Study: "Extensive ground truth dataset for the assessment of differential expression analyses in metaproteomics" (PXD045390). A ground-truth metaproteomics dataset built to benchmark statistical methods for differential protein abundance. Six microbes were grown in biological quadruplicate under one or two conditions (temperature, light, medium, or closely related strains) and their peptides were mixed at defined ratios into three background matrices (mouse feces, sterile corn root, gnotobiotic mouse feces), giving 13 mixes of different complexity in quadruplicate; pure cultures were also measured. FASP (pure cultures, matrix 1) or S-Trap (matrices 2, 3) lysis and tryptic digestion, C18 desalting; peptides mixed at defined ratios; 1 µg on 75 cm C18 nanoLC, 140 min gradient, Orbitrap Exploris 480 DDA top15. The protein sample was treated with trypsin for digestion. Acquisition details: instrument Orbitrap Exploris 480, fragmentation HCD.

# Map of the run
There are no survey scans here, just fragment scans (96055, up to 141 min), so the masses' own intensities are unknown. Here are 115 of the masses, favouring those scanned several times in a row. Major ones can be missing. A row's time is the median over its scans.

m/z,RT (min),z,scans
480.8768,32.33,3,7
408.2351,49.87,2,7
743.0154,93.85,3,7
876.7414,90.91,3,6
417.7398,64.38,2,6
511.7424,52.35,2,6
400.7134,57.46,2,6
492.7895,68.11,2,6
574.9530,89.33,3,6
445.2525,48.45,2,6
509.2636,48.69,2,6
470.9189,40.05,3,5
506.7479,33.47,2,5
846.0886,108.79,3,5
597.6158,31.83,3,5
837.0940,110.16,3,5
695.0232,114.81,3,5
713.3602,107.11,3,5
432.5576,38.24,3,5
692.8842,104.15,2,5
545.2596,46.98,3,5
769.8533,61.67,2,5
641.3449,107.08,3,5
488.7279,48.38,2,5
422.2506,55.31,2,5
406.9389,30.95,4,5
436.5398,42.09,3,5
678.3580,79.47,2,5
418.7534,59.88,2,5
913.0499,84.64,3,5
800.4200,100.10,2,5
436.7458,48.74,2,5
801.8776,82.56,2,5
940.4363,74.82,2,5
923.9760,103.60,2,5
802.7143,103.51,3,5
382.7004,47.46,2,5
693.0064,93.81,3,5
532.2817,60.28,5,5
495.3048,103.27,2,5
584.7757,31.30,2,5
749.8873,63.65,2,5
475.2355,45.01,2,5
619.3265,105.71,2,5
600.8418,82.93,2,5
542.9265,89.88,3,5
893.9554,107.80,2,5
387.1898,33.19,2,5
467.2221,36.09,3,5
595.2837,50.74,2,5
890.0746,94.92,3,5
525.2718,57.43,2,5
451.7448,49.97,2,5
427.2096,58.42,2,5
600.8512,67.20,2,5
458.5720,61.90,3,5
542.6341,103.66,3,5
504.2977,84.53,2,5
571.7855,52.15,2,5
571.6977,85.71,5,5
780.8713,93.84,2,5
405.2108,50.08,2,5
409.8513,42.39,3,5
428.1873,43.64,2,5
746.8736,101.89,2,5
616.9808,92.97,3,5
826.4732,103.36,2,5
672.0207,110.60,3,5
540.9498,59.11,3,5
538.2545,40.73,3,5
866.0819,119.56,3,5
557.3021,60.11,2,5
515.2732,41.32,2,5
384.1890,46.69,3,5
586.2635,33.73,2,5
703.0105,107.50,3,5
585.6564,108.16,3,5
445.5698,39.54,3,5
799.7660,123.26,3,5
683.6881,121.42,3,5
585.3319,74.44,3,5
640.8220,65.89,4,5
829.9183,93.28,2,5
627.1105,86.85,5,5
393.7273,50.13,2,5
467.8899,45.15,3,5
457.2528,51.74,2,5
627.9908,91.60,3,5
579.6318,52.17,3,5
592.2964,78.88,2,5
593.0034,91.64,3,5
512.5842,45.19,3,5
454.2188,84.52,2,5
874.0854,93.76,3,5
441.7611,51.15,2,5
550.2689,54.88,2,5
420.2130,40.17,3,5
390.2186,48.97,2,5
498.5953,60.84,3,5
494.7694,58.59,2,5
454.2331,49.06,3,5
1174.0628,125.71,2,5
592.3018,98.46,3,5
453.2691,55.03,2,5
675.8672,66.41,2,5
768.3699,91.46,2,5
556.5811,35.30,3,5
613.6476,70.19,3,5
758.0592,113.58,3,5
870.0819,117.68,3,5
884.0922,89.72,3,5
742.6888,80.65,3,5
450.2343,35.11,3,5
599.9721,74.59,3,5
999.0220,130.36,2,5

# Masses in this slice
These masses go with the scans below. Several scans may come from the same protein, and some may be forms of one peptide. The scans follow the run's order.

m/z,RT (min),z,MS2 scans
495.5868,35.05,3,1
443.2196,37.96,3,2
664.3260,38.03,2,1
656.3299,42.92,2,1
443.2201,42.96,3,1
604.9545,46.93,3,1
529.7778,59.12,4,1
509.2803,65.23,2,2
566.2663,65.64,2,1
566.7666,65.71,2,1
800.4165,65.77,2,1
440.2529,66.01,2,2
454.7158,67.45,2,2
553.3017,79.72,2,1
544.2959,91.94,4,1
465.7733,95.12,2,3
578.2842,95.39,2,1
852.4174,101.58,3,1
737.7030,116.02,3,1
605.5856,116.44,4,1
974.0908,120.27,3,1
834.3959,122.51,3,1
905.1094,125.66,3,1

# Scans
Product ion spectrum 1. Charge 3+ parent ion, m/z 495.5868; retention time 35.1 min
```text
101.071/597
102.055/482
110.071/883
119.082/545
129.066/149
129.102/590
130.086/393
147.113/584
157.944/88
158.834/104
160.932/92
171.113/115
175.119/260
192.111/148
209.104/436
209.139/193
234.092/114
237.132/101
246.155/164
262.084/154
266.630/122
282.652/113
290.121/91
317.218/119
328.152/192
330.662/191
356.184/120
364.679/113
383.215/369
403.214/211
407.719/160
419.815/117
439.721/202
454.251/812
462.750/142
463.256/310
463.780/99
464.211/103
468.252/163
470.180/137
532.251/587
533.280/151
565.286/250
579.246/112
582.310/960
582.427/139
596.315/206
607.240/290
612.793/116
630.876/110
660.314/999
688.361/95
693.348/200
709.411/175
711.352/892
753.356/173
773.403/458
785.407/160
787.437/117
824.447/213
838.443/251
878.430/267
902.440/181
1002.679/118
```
Interpretation: RM[Oxidation]VEQLEQAHAR picked at isotope +1 - 99%
From: Lysine--tRNA ligase (lysS, Q1MBK9, Rhizobium johnstonii)
Explained peaks:
* 101.071 = Imm-Q
* 102.055 = Imm-E
* 110.071 = Imm-H
* 175.119 = y1+
* 192.111 = y3++
* 209.104 = AH internal
* 246.155 = y2+
* 266.630 = b4++
* 330.662 = b5++
* 356.184 = y6++
* 383.215 = y3+
* 403.214 = b3+
* 454.251 = y4+
* 532.251 = b4+
* 565.286 = y5-NH3+
* 582.310 = y5+
* 596.315 = b5-CH4SO+
* 660.314 = b5+
* 693.348 = y6-H2O+
* 711.352 = y6+
* 773.403 = b6+
* 824.447 = y7+
* 838.443 = b7-CH4SO+
* 902.440 = b7+

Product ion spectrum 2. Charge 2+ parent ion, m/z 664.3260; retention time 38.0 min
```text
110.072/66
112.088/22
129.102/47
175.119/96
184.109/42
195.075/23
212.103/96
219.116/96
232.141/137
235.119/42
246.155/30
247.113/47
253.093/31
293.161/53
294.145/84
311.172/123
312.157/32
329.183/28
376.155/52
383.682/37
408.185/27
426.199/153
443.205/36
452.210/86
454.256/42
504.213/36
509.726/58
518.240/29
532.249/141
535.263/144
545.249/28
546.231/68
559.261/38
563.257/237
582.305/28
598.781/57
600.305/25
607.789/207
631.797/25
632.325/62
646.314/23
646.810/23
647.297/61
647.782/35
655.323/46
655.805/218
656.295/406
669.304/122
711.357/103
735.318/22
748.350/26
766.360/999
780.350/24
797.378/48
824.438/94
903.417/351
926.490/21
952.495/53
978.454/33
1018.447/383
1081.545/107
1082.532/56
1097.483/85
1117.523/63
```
Interpretation: M[Oxidation]VEQLEQAHAR - 99%
From: Lysine--tRNA ligase (lysS, Q1MBK9, Rhizobium johnstonii)
Explained peaks:
* 110.072 = Imm-H
* 112.088 = Imm-R-NH3
* 175.119 = y1+
* 219.116 = a2+
* 246.155 = y2+
* 247.113 = b2+
* 312.157 = b3-CH4SO+
* 376.155 = b3+
* 454.256 = y4+
* 504.213 = b4+
* 582.305 = y5+
* 632.325 = parent-CH4SO++
* 655.323 = parent-H2O++
* 655.805 = parent-NH3++
* 711.357 = y6+
* 824.438 = y7+
* 952.495 = y8+
* 1081.545 = y9+

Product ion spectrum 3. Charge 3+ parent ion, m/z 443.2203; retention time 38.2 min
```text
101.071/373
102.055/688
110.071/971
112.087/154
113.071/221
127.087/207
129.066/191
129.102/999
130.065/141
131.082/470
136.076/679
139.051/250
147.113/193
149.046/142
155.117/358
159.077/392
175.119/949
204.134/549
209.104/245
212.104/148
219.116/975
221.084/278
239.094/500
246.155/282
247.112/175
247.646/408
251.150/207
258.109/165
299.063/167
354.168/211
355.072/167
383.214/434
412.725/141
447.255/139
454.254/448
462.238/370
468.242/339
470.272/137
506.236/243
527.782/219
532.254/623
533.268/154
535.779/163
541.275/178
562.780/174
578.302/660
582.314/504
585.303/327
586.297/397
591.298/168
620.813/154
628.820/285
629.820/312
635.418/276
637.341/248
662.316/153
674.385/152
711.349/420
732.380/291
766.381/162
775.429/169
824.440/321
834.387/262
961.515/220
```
Same neutral mass as scan 2, in a different charge state and at about the same time. Shared peaks include scan 2's b2+, y1+, y2+, y4+, y5+, y6+ and y7+.
Interpretation: M[Oxidation]VEQLEQAHAR - 99%
From: Lysine--tRNA ligase (lysS, Q1MBK9, Rhizobium johnstonii)
Explained peaks:
* 101.071 = Imm-Q
* 102.055 = Imm-E
* 110.071 = Imm-H
* 112.087 = Imm-R-NH3
* 175.119 = y1+
* 219.116 = a2+
* 246.155 = y2+
* 247.112 = b2+
* 383.214 = y3+
* 412.725 = y7++
* 454.254 = y4+
* 468.242 = y8-NH3++
* 541.275 = y9++
* 582.314 = y5+
* 711.349 = y6+
* 824.440 = y7+

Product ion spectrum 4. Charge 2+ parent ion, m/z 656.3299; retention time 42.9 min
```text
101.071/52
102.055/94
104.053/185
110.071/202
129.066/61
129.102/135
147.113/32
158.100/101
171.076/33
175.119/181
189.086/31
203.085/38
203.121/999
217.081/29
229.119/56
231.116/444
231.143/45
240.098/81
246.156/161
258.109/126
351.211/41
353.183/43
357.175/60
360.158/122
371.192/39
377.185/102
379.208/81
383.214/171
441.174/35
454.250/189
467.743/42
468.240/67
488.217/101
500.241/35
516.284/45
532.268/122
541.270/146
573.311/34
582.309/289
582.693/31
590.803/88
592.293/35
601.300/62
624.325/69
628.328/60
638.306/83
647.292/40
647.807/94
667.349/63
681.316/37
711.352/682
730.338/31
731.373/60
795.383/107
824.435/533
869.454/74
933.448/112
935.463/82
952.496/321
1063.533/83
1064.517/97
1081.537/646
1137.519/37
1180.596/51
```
Against scan 2, this peptide measures about 15.99 Da lighter. Shared peaks include scan 2's y1+, y2+, y4+, y5+, y6+, y7+, y8+ and y9+. Moved by the same mass: scan 2's b2+ to 231.116, b3+ to 360.158, b4+ to 488.217.
Interpretation: MVEQLEQAHAR - 99%
From: Lysine--tRNA ligase (lysS, Q1MBK9, Rhizobium johnstonii)
Explained peaks:
* 101.071 = Imm-Q
* 102.055 = Imm-E
* 104.053 = Imm-M
* 110.071 = Imm-H
* 175.119 = y1+
* 203.121 = a2+
* 229.119 = VE internal
* 231.116 = b2+
* 240.098 = EQ-H2O internal
* 246.156 = y2+
* 258.109 = EQ internal
* 353.183 = EQL-H2O internal
* 357.175 = VEQ internal
* 360.158 = b3+
* 371.192 = EQL internal
* 383.214 = y3+
* 454.250 = y4+
* 467.743 = y8-H2O++
* 468.240 = y8-NH3++
* 488.217 = b4+
* 532.268 = y9-H2O++
* 541.270 = y9++
* 582.309 = y5+
* 590.803 = y10++
* 601.300 = b5+
* 647.807 = parent-NH3++
* 711.352 = y6+
* 730.338 = b6+
* 824.435 = y7+
* 935.463 = y8-NH3+
* 952.496 = y8+
* 1063.533 = y9-H2O+
* 1064.517 = y9-NH3+
* 1081.537 = y9+
* 1180.596 = y10+

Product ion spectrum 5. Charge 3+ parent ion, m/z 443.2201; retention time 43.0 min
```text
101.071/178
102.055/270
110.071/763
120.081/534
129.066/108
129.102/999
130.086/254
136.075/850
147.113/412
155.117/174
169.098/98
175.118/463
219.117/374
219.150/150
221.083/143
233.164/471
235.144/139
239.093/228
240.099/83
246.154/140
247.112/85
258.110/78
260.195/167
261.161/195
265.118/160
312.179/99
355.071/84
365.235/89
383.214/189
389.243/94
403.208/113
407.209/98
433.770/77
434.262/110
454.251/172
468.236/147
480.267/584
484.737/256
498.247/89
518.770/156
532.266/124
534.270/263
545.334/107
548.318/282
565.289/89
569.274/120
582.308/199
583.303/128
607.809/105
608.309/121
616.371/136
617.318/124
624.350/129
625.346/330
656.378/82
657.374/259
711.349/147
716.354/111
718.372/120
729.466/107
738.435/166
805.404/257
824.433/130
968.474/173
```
Same precursor as scan 3, but 5 min later. Shared peaks include that scan's b2+, y1+, y2+, y3+, y4+, y5+, y6+ and y7+.
Interpretation: M[Oxidation]VEQLEQAHAR - 99%
From: Lysine--tRNA ligase (lysS, Q1MBK9, Rhizobium johnstonii)
Explained peaks:
* 101.071 = Imm-Q
* 102.055 = Imm-E
* 110.071 = Imm-H
* 175.118 = y1+
* 219.117 = a2+
* 246.154 = y2+
* 247.112 = b2+
* 383.214 = y3+
* 454.251 = y4+
* 468.236 = y8-NH3++
* 532.266 = y9-H2O++
* 582.308 = y5+
* 711.349 = y6+
* 824.433 = y7+

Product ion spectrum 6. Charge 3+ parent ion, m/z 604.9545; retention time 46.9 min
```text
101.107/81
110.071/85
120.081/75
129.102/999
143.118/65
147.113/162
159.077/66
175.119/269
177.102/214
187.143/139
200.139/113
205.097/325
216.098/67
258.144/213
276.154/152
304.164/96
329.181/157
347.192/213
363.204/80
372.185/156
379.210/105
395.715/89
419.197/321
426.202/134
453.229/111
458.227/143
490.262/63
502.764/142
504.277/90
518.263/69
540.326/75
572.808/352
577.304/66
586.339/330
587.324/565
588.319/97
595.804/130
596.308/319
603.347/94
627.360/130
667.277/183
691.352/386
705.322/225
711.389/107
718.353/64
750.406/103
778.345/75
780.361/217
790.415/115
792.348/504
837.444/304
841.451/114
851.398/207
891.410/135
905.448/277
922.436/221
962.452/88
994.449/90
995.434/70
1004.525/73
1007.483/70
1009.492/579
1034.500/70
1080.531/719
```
Interpretation: AGGHASDALAAVSGNNESGK - 90%
From: Chemotaxis MotD protein (Motility protein D) (motD, Q1MLD4, Rhizobium johnstonii)
Explained peaks:
* 101.107 = Imm-K
* 110.071 = Imm-H
* 129.102 = y1-H2O+
* 147.113 = y1+
* 426.202 = b10++
* 667.277 = b8+
* 780.361 = b9+
* 792.348 = y8+
* 851.398 = b10+
* 891.410 = y9+
* 922.436 = b11+
* 962.452 = y10+
Likely interfering peptide: KAGDSFVTVER, charge 2, m/z 604.82; its peaks: y1+ 175.119, b2+ 200.139, b4+ 372.185, y4+ 504.277, y5+ 603.347, y7+ 837.444, y9+ 1009.492, y10+ 1080.531

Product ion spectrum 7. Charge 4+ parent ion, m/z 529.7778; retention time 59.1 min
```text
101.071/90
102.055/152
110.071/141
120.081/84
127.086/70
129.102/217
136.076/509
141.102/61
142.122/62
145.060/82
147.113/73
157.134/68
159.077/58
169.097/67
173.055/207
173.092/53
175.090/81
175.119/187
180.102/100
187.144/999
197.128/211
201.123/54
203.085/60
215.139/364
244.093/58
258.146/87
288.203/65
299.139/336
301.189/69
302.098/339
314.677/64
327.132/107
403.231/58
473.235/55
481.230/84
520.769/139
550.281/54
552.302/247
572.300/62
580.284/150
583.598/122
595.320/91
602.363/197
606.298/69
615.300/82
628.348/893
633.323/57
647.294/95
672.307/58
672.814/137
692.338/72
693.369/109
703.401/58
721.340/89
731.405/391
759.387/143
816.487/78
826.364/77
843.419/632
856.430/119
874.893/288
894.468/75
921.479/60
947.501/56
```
Interpretation: none found

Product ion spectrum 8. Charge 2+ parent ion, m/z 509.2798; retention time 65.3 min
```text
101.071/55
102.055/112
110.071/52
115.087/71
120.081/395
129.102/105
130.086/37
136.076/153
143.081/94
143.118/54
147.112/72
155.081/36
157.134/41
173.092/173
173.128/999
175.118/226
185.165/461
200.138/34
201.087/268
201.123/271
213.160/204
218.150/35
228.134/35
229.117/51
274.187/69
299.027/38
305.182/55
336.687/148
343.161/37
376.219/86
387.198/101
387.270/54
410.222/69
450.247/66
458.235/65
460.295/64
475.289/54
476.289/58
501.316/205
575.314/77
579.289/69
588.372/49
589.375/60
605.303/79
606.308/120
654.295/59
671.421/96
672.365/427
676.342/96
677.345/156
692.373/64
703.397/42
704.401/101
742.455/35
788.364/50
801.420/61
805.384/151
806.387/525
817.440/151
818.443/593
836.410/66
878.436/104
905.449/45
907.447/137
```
Interpretation: SINDLVASAK - 99%
From: Uncharacterized protein (A4A59_10490, A0A154IP71, Rhizobium leguminosarum)
Explained peaks:
* 129.102 = y1-H2O+
* 130.086 = y1-NH3+
* 147.112 = y1+
* 173.128 = a2+
* 200.138 = y2-H2O+
* 201.123 = b2+
* 218.150 = y2+
* 305.182 = y3+
* 343.161 = IND internal
* 376.219 = y4+
* 475.289 = y5+
* 588.372 = y6+
* 703.397 = y7+
* 817.440 = y8+
Likely interfering peptide: LVEAFAPDR, charge 2, m/z 509.27; its peaks: y1+ 175.118, b2+ 213.160, y3+ 387.198, y4+ 458.235, y5+ 605.303, y6+ 676.342, y7+ 805.384

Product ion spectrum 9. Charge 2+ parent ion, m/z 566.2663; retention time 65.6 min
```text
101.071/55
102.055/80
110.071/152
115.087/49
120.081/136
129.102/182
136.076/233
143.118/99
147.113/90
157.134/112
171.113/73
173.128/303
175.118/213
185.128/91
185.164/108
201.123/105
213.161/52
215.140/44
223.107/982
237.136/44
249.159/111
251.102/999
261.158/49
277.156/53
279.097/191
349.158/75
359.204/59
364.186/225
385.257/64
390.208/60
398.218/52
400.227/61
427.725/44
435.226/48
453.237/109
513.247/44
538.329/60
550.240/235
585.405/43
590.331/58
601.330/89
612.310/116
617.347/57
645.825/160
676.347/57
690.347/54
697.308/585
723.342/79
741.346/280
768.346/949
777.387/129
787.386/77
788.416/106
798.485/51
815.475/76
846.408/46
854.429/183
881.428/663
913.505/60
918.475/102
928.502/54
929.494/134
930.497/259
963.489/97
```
Interpretation: SYLAFC[Carbamidomethyl]NTR - 99%
From: Amino acid synthesis family protein (pRL100242, Q1M7R0, Rhizobium johnstonii)
Explained peaks:
* 120.081 = Imm-F
* 136.076 = Imm-Y
* 157.134 = LA-CO internal
* 175.118 = y1+
* 185.128 = LA internal
* 223.107 = a2+
* 249.159 = YL-CO internal
* 251.102 = b2+
* 277.156 = YL internal
* 349.158 = y5++
* 364.186 = b3+
* 390.208 = y3+
* 435.226 = b4+
* 550.240 = y4+
* 697.308 = y5+
* 768.346 = y6+
* 881.428 = y7+

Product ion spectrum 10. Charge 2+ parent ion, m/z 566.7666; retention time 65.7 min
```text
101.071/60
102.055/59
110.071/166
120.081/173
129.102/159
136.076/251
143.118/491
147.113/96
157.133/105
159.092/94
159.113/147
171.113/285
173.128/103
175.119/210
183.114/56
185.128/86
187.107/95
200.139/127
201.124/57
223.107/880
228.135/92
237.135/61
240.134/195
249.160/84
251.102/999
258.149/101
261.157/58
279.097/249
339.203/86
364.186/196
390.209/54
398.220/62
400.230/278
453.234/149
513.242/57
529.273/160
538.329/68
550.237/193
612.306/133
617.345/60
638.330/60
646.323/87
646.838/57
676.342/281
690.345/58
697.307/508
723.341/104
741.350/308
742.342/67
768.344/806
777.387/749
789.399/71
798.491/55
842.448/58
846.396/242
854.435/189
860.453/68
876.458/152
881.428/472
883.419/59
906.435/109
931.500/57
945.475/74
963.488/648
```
Interpretation: SYLAFC[Carbamidomethyl]NTR picked at isotope +1 - 99%
From: Amino acid synthesis family protein (pRL100242, Q1M7R0, Rhizobium johnstonii)
Explained peaks:
* 120.081 = Imm-F
* 136.076 = Imm-Y
* 175.119 = y1+
* 223.107 = a2+
* 251.102 = b2+
* 364.186 = b3+
* 390.209 = y3+
* 550.237 = y4+
* 697.307 = y5+
* 768.344 = y6+
* 881.428 = y7+

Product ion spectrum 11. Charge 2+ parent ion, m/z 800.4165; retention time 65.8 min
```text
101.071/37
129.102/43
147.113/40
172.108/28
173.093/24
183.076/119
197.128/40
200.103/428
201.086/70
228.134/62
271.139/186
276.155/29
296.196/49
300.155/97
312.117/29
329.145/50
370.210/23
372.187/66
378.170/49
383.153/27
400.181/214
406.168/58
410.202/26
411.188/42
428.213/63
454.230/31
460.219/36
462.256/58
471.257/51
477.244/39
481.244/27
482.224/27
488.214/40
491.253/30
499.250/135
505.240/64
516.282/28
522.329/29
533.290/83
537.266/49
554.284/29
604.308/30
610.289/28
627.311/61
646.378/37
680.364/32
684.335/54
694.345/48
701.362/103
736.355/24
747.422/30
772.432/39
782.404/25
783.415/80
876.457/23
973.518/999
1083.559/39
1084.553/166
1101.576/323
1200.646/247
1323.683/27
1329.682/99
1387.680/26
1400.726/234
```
Interpretation: AQAEVQPETIASVEK - 99%
From: Chemotaxis MotD protein (Motility protein D) (motD, Q1MLD4, Rhizobium johnstonii)
Explained peaks:
* 101.071 = Imm-Q
* 129.102 = y1-H2O+
* 147.113 = y1+
* 172.108 = a2+
* 173.093 = AE-CO internal
* 183.076 = b2-NH3+
* 200.103 = b2+
* 201.086 = AE internal
* 228.134 = VQ internal
* 271.139 = b3+
* 276.155 = y2+
* 300.155 = AEV internal
* 329.145 = QAE internal
* 372.187 = a4+
* 383.153 = b4-NH3+
* 400.181 = b4+
* 428.213 = QAEV internal
* 454.230 = EVQP internal
* 462.256 = y4+
* 471.257 = a5+
* 481.244 = b5-H2O+
* 482.224 = b5-NH3+
* 499.250 = b5+
* 533.290 = y5+
* 610.289 = b6-NH3+
* 627.311 = b6+
* 646.378 = y6+
* 747.422 = y7+
* 973.518 = y9+
* 1083.559 = y10-H2O+
* 1084.553 = y10-NH3+
* 1101.576 = y10+
* 1200.646 = y11+
* 1329.682 = y12+
* 1400.726 = y13+

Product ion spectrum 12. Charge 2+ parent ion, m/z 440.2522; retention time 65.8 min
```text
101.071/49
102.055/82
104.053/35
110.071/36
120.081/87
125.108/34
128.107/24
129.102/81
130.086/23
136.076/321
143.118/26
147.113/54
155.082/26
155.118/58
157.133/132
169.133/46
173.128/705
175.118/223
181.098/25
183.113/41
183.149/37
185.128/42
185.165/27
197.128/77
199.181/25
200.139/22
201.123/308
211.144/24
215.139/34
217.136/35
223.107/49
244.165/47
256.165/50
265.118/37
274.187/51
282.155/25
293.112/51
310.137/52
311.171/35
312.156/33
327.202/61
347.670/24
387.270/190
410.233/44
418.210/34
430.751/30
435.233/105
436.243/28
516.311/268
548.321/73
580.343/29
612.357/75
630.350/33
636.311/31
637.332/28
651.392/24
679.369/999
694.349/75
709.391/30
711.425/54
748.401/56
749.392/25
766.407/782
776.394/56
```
Interpretation: LSYELVR - 99%
From: Cold shock protein (cspA1, Q1MLR5, Rhizobium johnstonii)
Explained peaks:
* 102.055 = Imm-E
* 136.076 = Imm-Y
* 173.128 = a2+
* 175.118 = y1+
* 183.113 = b2-H2O+
* 201.123 = b2+
* 265.118 = YE-CO internal
* 274.187 = y2+
* 293.112 = YE internal
* 387.270 = y3+
* 516.311 = y4+
* 679.369 = y5+
* 748.401 = y6-H2O+
* 766.407 = y6+

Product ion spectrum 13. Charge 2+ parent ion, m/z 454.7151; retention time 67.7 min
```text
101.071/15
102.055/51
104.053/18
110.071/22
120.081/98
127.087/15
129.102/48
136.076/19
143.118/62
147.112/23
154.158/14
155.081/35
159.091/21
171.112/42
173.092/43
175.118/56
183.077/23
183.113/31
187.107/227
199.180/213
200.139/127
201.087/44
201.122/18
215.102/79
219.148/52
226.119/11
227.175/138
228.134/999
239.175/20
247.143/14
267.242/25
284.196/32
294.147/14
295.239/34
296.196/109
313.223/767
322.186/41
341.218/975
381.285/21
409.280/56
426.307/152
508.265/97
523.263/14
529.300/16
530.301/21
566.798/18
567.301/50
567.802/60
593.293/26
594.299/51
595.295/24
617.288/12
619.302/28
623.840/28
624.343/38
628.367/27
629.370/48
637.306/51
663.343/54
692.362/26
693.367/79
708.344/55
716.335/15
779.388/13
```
Interpretation: EAAEWFR - 90%
From: Uncharacterized protein (A4A59_10490, A0A154IP71, Rhizobium leguminosarum)
Explained peaks:
* 102.055 = a1+
* 120.081 = Imm-F
* 159.091 = Imm-W
* 173.092 = a2+
* 175.118 = y1+
* 183.077 = b2-H2O+
* 201.087 = b2+
* 322.186 = y2+
* 508.265 = y3+
* 619.302 = y4-H2O+
* 637.306 = y4+
* 708.344 = y5+
* 779.388 = y6+

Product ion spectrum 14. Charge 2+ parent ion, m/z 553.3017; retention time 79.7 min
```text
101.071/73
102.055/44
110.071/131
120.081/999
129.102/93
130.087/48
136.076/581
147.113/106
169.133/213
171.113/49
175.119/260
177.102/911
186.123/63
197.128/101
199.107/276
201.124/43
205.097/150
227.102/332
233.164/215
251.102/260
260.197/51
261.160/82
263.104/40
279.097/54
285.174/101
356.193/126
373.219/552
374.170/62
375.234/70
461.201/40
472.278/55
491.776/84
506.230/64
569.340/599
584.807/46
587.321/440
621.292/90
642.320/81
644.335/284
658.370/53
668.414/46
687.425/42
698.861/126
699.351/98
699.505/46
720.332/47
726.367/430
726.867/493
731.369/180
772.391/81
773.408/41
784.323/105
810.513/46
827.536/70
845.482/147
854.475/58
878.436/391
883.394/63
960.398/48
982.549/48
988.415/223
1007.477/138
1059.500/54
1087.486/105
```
Interpretation: no reliable match
A peptide near this m/z would explain some peaks: GFYDYRGEVPVPTR, charge 3, m/z 552.61; its peaks: y1+ 175.119, b2+ 205.097, y3+ 373.219, y5+ 569.340, y8+ 854.475, b8+ 988.415, b9+ 1087.486

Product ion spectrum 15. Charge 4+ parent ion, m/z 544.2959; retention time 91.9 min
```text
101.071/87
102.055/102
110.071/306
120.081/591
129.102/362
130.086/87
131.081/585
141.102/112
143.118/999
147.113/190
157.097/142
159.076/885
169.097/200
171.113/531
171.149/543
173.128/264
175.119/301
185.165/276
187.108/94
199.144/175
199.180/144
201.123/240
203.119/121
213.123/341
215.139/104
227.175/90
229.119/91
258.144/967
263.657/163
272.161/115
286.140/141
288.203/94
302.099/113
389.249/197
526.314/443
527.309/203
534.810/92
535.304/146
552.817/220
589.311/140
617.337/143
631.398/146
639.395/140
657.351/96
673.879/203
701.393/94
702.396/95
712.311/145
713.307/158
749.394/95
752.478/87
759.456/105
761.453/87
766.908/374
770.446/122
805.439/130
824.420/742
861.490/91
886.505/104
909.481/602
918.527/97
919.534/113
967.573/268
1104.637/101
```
Interpretation: SAVVGLDGEIEHGSALIHTLR - 99%
From: Amino acid synthesis family protein (pRL100242, Q1M7R0, Rhizobium johnstonii)
Explained peaks:
* 102.055 = Imm-E
* 110.071 = Imm-H
* 129.102 = VG-CO internal
* 131.081 = a2+
* 143.118 = AV-CO internal
* 157.097 = VG internal
* 159.076 = b2+
* 171.113 = AV internal
* 171.149 = VV-CO internal
* 175.119 = y1+
* 199.144 = VV internal
* 199.180 = LI-CO internal
* 201.123 = LD-CO internal
* 215.139 = TL internal
* 227.175 = LI internal
* 229.119 = LD internal
* 258.144 = b3+
* 263.657 = y4++
* 272.161 = SAL internal
* 286.140 = GLD internal
* 288.203 = y2+
* 302.099 = DGE internal
* 389.249 = y3+
* 526.314 = y4+
* 527.309 = b6+
* 552.817 = y10++
* 617.337 = y11++
* 639.395 = y5+
* 673.879 = y12++
* 752.478 = y6+
* 766.908 = y14++
* 824.420 = y15++
* 909.481 = y17++
* 967.573 = y9+
* 1104.637 = y10+

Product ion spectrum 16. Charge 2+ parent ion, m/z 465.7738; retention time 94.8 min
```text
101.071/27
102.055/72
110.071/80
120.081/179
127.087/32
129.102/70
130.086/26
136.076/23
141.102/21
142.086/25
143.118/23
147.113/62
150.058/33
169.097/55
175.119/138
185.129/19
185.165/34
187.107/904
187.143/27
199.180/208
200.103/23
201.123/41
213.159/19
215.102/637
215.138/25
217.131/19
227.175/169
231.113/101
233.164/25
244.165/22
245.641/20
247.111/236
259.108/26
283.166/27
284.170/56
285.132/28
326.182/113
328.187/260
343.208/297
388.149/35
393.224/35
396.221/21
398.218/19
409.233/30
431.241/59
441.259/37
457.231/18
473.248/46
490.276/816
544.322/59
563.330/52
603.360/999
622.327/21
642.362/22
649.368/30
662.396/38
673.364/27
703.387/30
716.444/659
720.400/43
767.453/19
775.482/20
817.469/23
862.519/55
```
Interpretation: DVILFPAR - 98%
From: Lysine--tRNA ligase (lysS, Q1MBK9, Rhizobium johnstonii)
Explained peaks:
* 120.081 = Imm-F
* 141.102 = PA-CO internal
* 169.097 = PA internal
* 175.119 = y1+
* 185.165 = VI-CO internal
* 187.107 = a2+
* 199.180 = IL-CO internal
* 213.159 = VI internal
* 215.102 = b2+
* 227.175 = IL internal
* 245.641 = y4++
* 326.182 = y3-NH3+
* 328.187 = b3+
* 343.208 = y3+
* 473.248 = y4-NH3+
* 490.276 = y4+
* 603.360 = y5+
* 716.444 = y6+
Likely interfering peptide: LGNIHSIVGIFAR, charge 3, m/z 466.27; its peaks: y3+ 393.224, y5+ 563.330, b6+ 622.327, y6+ 662.396, y7+ 775.482, y8+ 862.519

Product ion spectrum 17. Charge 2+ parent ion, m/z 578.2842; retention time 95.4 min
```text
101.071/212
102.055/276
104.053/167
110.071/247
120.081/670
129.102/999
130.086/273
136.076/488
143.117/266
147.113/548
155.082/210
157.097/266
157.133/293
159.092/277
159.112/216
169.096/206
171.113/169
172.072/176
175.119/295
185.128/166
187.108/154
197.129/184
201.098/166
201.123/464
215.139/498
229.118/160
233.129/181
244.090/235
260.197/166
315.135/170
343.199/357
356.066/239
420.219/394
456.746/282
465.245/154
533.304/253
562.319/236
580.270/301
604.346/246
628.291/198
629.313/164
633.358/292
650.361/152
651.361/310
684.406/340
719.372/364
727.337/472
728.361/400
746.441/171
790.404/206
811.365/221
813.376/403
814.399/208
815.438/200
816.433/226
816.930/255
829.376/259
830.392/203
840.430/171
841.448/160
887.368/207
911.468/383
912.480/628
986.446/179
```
Interpretation: DLGQDVANPAGV - 90%
From: Amino acid synthesis family protein (pRL100242, Q1M7R0, Rhizobium johnstonii)
Explained peaks:
* 101.071 = Imm-Q
* 157.097 = y2-H2O+
* 201.123 = a2+
* 229.118 = b2+
* 343.199 = y4+
* 628.291 = b6+
* 813.376 = b8+
Likely interfering peptide: EATHFATALADALSASR, charge 3, m/z 577.96; its peaks: y1+ 175.119, y4+ 420.219, y5+ 533.304, y7+ 719.372, y8+ 790.404

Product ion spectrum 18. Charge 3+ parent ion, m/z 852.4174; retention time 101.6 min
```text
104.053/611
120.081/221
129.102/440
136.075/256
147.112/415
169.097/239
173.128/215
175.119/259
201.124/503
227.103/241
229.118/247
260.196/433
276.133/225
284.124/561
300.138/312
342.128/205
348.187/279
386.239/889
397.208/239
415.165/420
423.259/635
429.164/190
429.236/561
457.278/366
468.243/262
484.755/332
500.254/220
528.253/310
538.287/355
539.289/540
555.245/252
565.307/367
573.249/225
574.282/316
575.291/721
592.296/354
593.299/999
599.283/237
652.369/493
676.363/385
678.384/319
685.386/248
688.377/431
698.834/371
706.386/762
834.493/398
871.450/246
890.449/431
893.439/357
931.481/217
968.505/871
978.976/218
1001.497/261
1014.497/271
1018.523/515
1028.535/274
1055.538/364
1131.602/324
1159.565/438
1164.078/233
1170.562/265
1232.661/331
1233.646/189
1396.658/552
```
Interpretation: MPADLAFGKLDPEDSPADEVAPAAK - 99%
From: Chemotaxis MotD protein (Motility protein D) (motD, Q1MLD4, Rhizobium johnstonii)
Explained peaks:
* 104.053 = Imm-M
* 120.081 = Imm-F
* 129.102 = y1-H2O+
* 147.112 = y1+
* 201.124 = y2-NH3+
* 276.133 = AFG internal
* 284.124 = PAD internal
* 300.138 = b3+
* 342.128 = DPE internal
* 386.239 = y4+
* 397.208 = PADL internal
* 415.165 = b4+
* 429.164 = PEDS internal
* 457.278 = y5+
* 468.243 = PADLA internal
* 484.755 = y10++
* 500.254 = a5+
* 528.253 = b5+
* 599.283 = b6+
* 685.386 = y7+
* 698.834 = y14++
* 871.450 = y9+
* 968.505 = y10+
* 978.976 = y19++
* 1014.497 = y20++
* 1055.538 = y11+
* 1164.078 = y23++
* 1170.562 = y12+
* 1396.658 = y14+
Likely interfering peptide: DIDQTIQDVSQLSNK, charge 2, m/z 852.43; its peaks: b2+ 229.118, y3+ 348.187, b5+ 573.249, y6+ 676.363, y10+ 1131.602

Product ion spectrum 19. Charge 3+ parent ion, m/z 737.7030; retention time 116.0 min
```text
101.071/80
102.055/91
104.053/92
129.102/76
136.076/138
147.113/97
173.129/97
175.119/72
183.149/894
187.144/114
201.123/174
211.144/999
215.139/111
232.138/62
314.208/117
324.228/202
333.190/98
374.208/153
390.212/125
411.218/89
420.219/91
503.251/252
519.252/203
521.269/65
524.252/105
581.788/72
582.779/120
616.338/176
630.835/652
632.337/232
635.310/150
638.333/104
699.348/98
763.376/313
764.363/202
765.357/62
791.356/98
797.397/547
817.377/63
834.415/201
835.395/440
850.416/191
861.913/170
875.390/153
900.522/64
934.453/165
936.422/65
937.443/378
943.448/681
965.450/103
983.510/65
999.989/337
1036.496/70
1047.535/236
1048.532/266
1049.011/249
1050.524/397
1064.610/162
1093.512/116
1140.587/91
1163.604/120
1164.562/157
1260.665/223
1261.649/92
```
Interpretation: not identified
A peptide near this m/z would explain some peaks: M[Oxidation]KDLNAADIEGAMAMIEGSAR, charge 3, m/z 737.35; its peaks: y1+ 175.119, y3+ 333.190, y4+ 390.212, y5+ 519.252, y6+ 632.337, y7+ 763.376, y8+ 834.415, b8+ 875.390, y9+ 965.450, y10+ 1036.496, y11+ 1093.512

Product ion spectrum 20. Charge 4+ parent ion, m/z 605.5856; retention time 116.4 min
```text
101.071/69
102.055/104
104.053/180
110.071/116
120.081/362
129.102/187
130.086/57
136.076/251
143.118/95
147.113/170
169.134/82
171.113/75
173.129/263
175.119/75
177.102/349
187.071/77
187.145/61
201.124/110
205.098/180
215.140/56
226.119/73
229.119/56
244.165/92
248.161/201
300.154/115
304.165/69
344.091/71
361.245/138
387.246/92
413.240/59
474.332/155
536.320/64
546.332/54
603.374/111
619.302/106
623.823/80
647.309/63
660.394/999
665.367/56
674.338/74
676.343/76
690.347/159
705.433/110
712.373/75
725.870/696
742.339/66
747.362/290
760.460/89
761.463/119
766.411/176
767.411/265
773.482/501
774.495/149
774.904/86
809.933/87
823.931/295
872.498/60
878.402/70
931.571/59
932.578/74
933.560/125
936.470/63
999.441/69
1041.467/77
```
Interpretation: GFVDDLKPEIHAGAPVLGELLTK - 99%
From: Amino acid synthesis family protein (pRL100242, Q1M7R0, Rhizobium johnstonii)
Explained peaks:
* 102.055 = Imm-E
* 110.071 = Imm-H
* 120.081 = Imm-F
* 129.102 = y1-H2O+
* 130.086 = y1-NH3+
* 143.118 = LG-CO internal
* 147.113 = y1+
* 171.113 = LG internal
* 177.102 = a2+
* 187.071 = GE internal
* 187.145 = LT-CO internal
* 201.124 = DL-CO internal
* 205.098 = b2+
* 215.140 = LT internal
* 226.119 = GAP internal
* 229.119 = DL internal
* 248.161 = y2+
* 300.154 = LGE internal
* 304.165 = b3+
* 361.245 = y3+
* 387.246 = y7++
* 413.240 = LGEL internal
* 474.332 = y4+
* 603.374 = y5+
* 647.309 = b6+
* 660.394 = y6+
* 690.347 = b13++
* 725.870 = b14++
* 773.482 = y7+
* 823.931 = b16++

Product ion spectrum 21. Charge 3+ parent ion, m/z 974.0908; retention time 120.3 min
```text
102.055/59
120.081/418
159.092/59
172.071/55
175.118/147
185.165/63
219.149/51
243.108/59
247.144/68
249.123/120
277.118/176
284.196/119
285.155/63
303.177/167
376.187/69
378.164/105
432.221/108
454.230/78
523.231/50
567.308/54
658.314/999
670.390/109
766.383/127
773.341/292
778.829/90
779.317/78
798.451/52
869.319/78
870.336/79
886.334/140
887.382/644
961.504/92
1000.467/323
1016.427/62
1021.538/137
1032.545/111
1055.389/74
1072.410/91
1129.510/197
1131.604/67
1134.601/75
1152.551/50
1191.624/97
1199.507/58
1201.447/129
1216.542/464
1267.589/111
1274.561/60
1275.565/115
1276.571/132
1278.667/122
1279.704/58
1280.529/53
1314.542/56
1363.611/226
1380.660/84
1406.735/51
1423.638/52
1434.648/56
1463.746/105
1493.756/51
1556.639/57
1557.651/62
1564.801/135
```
Interpretation: FETYC[Carbamidomethyl]NAWELGNAFSELNDPEEQR picked at isotope +1 - 98%
From: Lysine--tRNA ligase (lysS, Q1MBK9, Rhizobium johnstonii)
Explained peaks:
* 102.055 = Imm-E
* 120.081 = Imm-F
* 159.092 = Imm-W
* 172.071 = GN internal
* 175.118 = y1+
* 243.108 = GNA internal
* 249.123 = a2+
* 277.118 = b2+
* 285.155 = LGN internal
* 303.177 = y2+
* 378.164 = b3+
* 432.221 = y3+
* 658.314 = y5+
* 773.341 = y6+
* 869.319 = b7-NH3+
* 886.334 = b7+
* 887.382 = y7+
* 1000.467 = y8+
* 1055.389 = b8-NH3+
* 1072.410 = b8+
* 1129.510 = y9+
* 1199.507 = y10-NH3+
* 1216.542 = y10+
* 1314.542 = b10+
* 1363.611 = y11+
* 1434.648 = y12+
* 1556.639 = b13+
* 1557.651 = b13+ M+1

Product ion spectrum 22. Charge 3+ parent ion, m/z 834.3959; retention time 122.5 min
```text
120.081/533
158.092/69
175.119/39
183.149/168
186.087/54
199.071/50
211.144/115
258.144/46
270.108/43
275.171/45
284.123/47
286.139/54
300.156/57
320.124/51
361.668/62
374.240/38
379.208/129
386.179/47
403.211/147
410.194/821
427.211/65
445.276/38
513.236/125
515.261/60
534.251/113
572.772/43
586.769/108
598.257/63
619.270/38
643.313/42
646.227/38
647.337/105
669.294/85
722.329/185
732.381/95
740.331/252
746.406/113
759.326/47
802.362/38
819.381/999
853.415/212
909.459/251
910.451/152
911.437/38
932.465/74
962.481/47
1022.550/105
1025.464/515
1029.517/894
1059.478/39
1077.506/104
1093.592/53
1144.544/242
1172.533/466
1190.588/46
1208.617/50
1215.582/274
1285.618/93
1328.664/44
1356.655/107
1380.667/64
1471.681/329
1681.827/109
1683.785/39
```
Interpretation: no peptide assigned
A peptide near this m/z would explain some peaks: DRNPDAALGDFIADPLPPMDFGR, charge 3, m/z 834.07; its peaks: y1+ 175.119, y3+ 379.208, b3+ 386.179, b5+ 598.257, b6+ 669.294, y6+ 722.329, b7+ 740.331, y7+ 819.381, b8+ 853.415, y8+ 932.465, b10+ 1025.464, y9+ 1029.517, y10+ 1144.544, b11+ 1172.533, y11+ 1215.582, b12+ 1285.618, y12+ 1328.664, b13+ 1356.655, b14+ 1471.681, b16+ 1681.827

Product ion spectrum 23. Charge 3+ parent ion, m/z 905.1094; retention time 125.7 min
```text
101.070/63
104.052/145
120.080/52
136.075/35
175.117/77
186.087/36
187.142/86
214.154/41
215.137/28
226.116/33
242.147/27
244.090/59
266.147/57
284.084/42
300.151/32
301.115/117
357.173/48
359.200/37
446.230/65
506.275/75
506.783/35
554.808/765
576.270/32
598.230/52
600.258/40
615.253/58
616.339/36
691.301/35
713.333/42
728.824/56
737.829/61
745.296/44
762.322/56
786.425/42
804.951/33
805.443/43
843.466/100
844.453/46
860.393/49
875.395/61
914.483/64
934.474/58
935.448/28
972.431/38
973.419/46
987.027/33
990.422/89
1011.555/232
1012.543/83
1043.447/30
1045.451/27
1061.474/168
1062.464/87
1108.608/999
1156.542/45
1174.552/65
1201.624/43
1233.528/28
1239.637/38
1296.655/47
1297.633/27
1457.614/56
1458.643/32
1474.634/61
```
Interpretation: QLDEEFLDAIDQGMPPAGGLGIGVDR - 99%
From: Lysine--tRNA ligase (lysS, Q1MBK9, Rhizobium johnstonii)
Explained peaks:
* 101.070 = a1+
* 104.052 = Imm-M
* 120.080 = Imm-F
* 175.117 = y1+
* 186.087 = QG internal
* 214.154 = a2+
* 226.116 = PAG internal
* 242.147 = b2+
* 244.090 = DQ internal
* 266.147 = PPA internal
* 300.151 = LDA internal
* 357.173 = b3+
* 446.230 = y4+
* 506.275 = y11++
* 554.808 = y12++
* 598.230 = b5-NH3+
* 615.253 = b5+
* 616.339 = y6+
* 745.296 = b6-NH3+
* 762.322 = b6+
* 786.425 = y8+
* 843.466 = y9+
* 875.395 = b7+
* 914.483 = y10+
* 972.431 = b8-H2O+
* 973.419 = b8-NH3+
* 990.422 = b8+
* 1011.555 = y11+
* 1043.447 = b9-H2O+
* 1061.474 = b9+
* 1108.608 = y12+
* 1156.542 = b10-H2O+
* 1174.552 = b10+
* 1239.637 = y13+
* 1296.655 = y14+
* 1457.614 = b13-NH3+
* 1474.634 = b13+

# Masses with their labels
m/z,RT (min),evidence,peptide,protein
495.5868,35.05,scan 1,RM[Oxidation]VEQLEQAHAR picked at isotope +1,lysS
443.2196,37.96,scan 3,M[Oxidation]VEQLEQAHAR,lysS
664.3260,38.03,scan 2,M[Oxidation]VEQLEQAHAR,lysS
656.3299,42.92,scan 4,MVEQLEQAHAR,lysS
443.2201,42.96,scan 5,M[Oxidation]VEQLEQAHAR,lysS
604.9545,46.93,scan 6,AGGHASDALAAVSGNNESGK,motD
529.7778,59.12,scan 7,unlabelled,-
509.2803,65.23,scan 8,SINDLVASAK,Uncharacterized protein (A0A154IP71)
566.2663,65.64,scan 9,SYLAFC[Carbamidomethyl]NTR,Amino acid synthesis family protein (Q1M7R0)
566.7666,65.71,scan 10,SYLAFC[Carbamidomethyl]NTR picked at isotope +1,Amino acid synthesis family protein (Q1M7R0)
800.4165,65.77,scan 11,AQAEVQPETIASVEK,motD
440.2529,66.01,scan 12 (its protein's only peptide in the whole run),LSYELVR,cspA1 (rests on one peptide)
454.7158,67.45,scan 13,EAAEWFR,Uncharacterized protein (A0A154IP71)
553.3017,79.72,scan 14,unlabelled,-
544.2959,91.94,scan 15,SAVVGLDGEIEHGSALIHTLR,Amino acid synthesis family protein (Q1M7R0)
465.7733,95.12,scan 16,DVILFPAR,lysS
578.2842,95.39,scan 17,DLGQDVANPAGV,Amino acid synthesis family protein (Q1M7R0)
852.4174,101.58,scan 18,MPADLAFGKLDPEDSPADEVAPAAK,motD
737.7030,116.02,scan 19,unlabelled,-
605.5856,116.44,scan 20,GFVDDLKPEIHAGAPVLGELLTK,Amino acid synthesis family protein (Q1M7R0)
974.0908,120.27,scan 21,FETYC[Carbamidomethyl]NAWELGNAFSELNDPEEQR picked at isotope +1,lysS
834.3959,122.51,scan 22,unlabelled,-
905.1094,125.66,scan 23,QLDEEFLDAIDQGMPPAGGLGIGVDR,lysS

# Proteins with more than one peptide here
- Scans 1, 2, 3, 4, 5, 16, 21 and 23: 5 peptides of Lysine--tRNA ligase (lysS, Q1MBK9, Rhizobium johnstonii). These scans cover residues 406-429, 431-442, 448-473 and 486-493 of its 498 residues.
- Scans 6, 11 and 18: 3 peptides of Chemotaxis MotD protein (Motility protein D) (motD, Q1MLD4, Rhizobium johnstonii). These scans cover residues 94-108, 120-144 and 216-235 of its 477 residues.
- Scans 8 and 13: 2 peptides of Uncharacterized protein (A4A59_10490, A0A154IP71, Rhizobium leguminosarum). These scans cover residues 3-12 and 48-54 of its 79 residues.
- Scans 9, 10, 15, 17 and 20: 4 peptides of Amino acid synthesis family protein (pRL100242, Q1M7R0, Rhizobium johnstonii). These scans cover residues 44-66, 84-104, 117-125 and 189-200 of its 200 residues.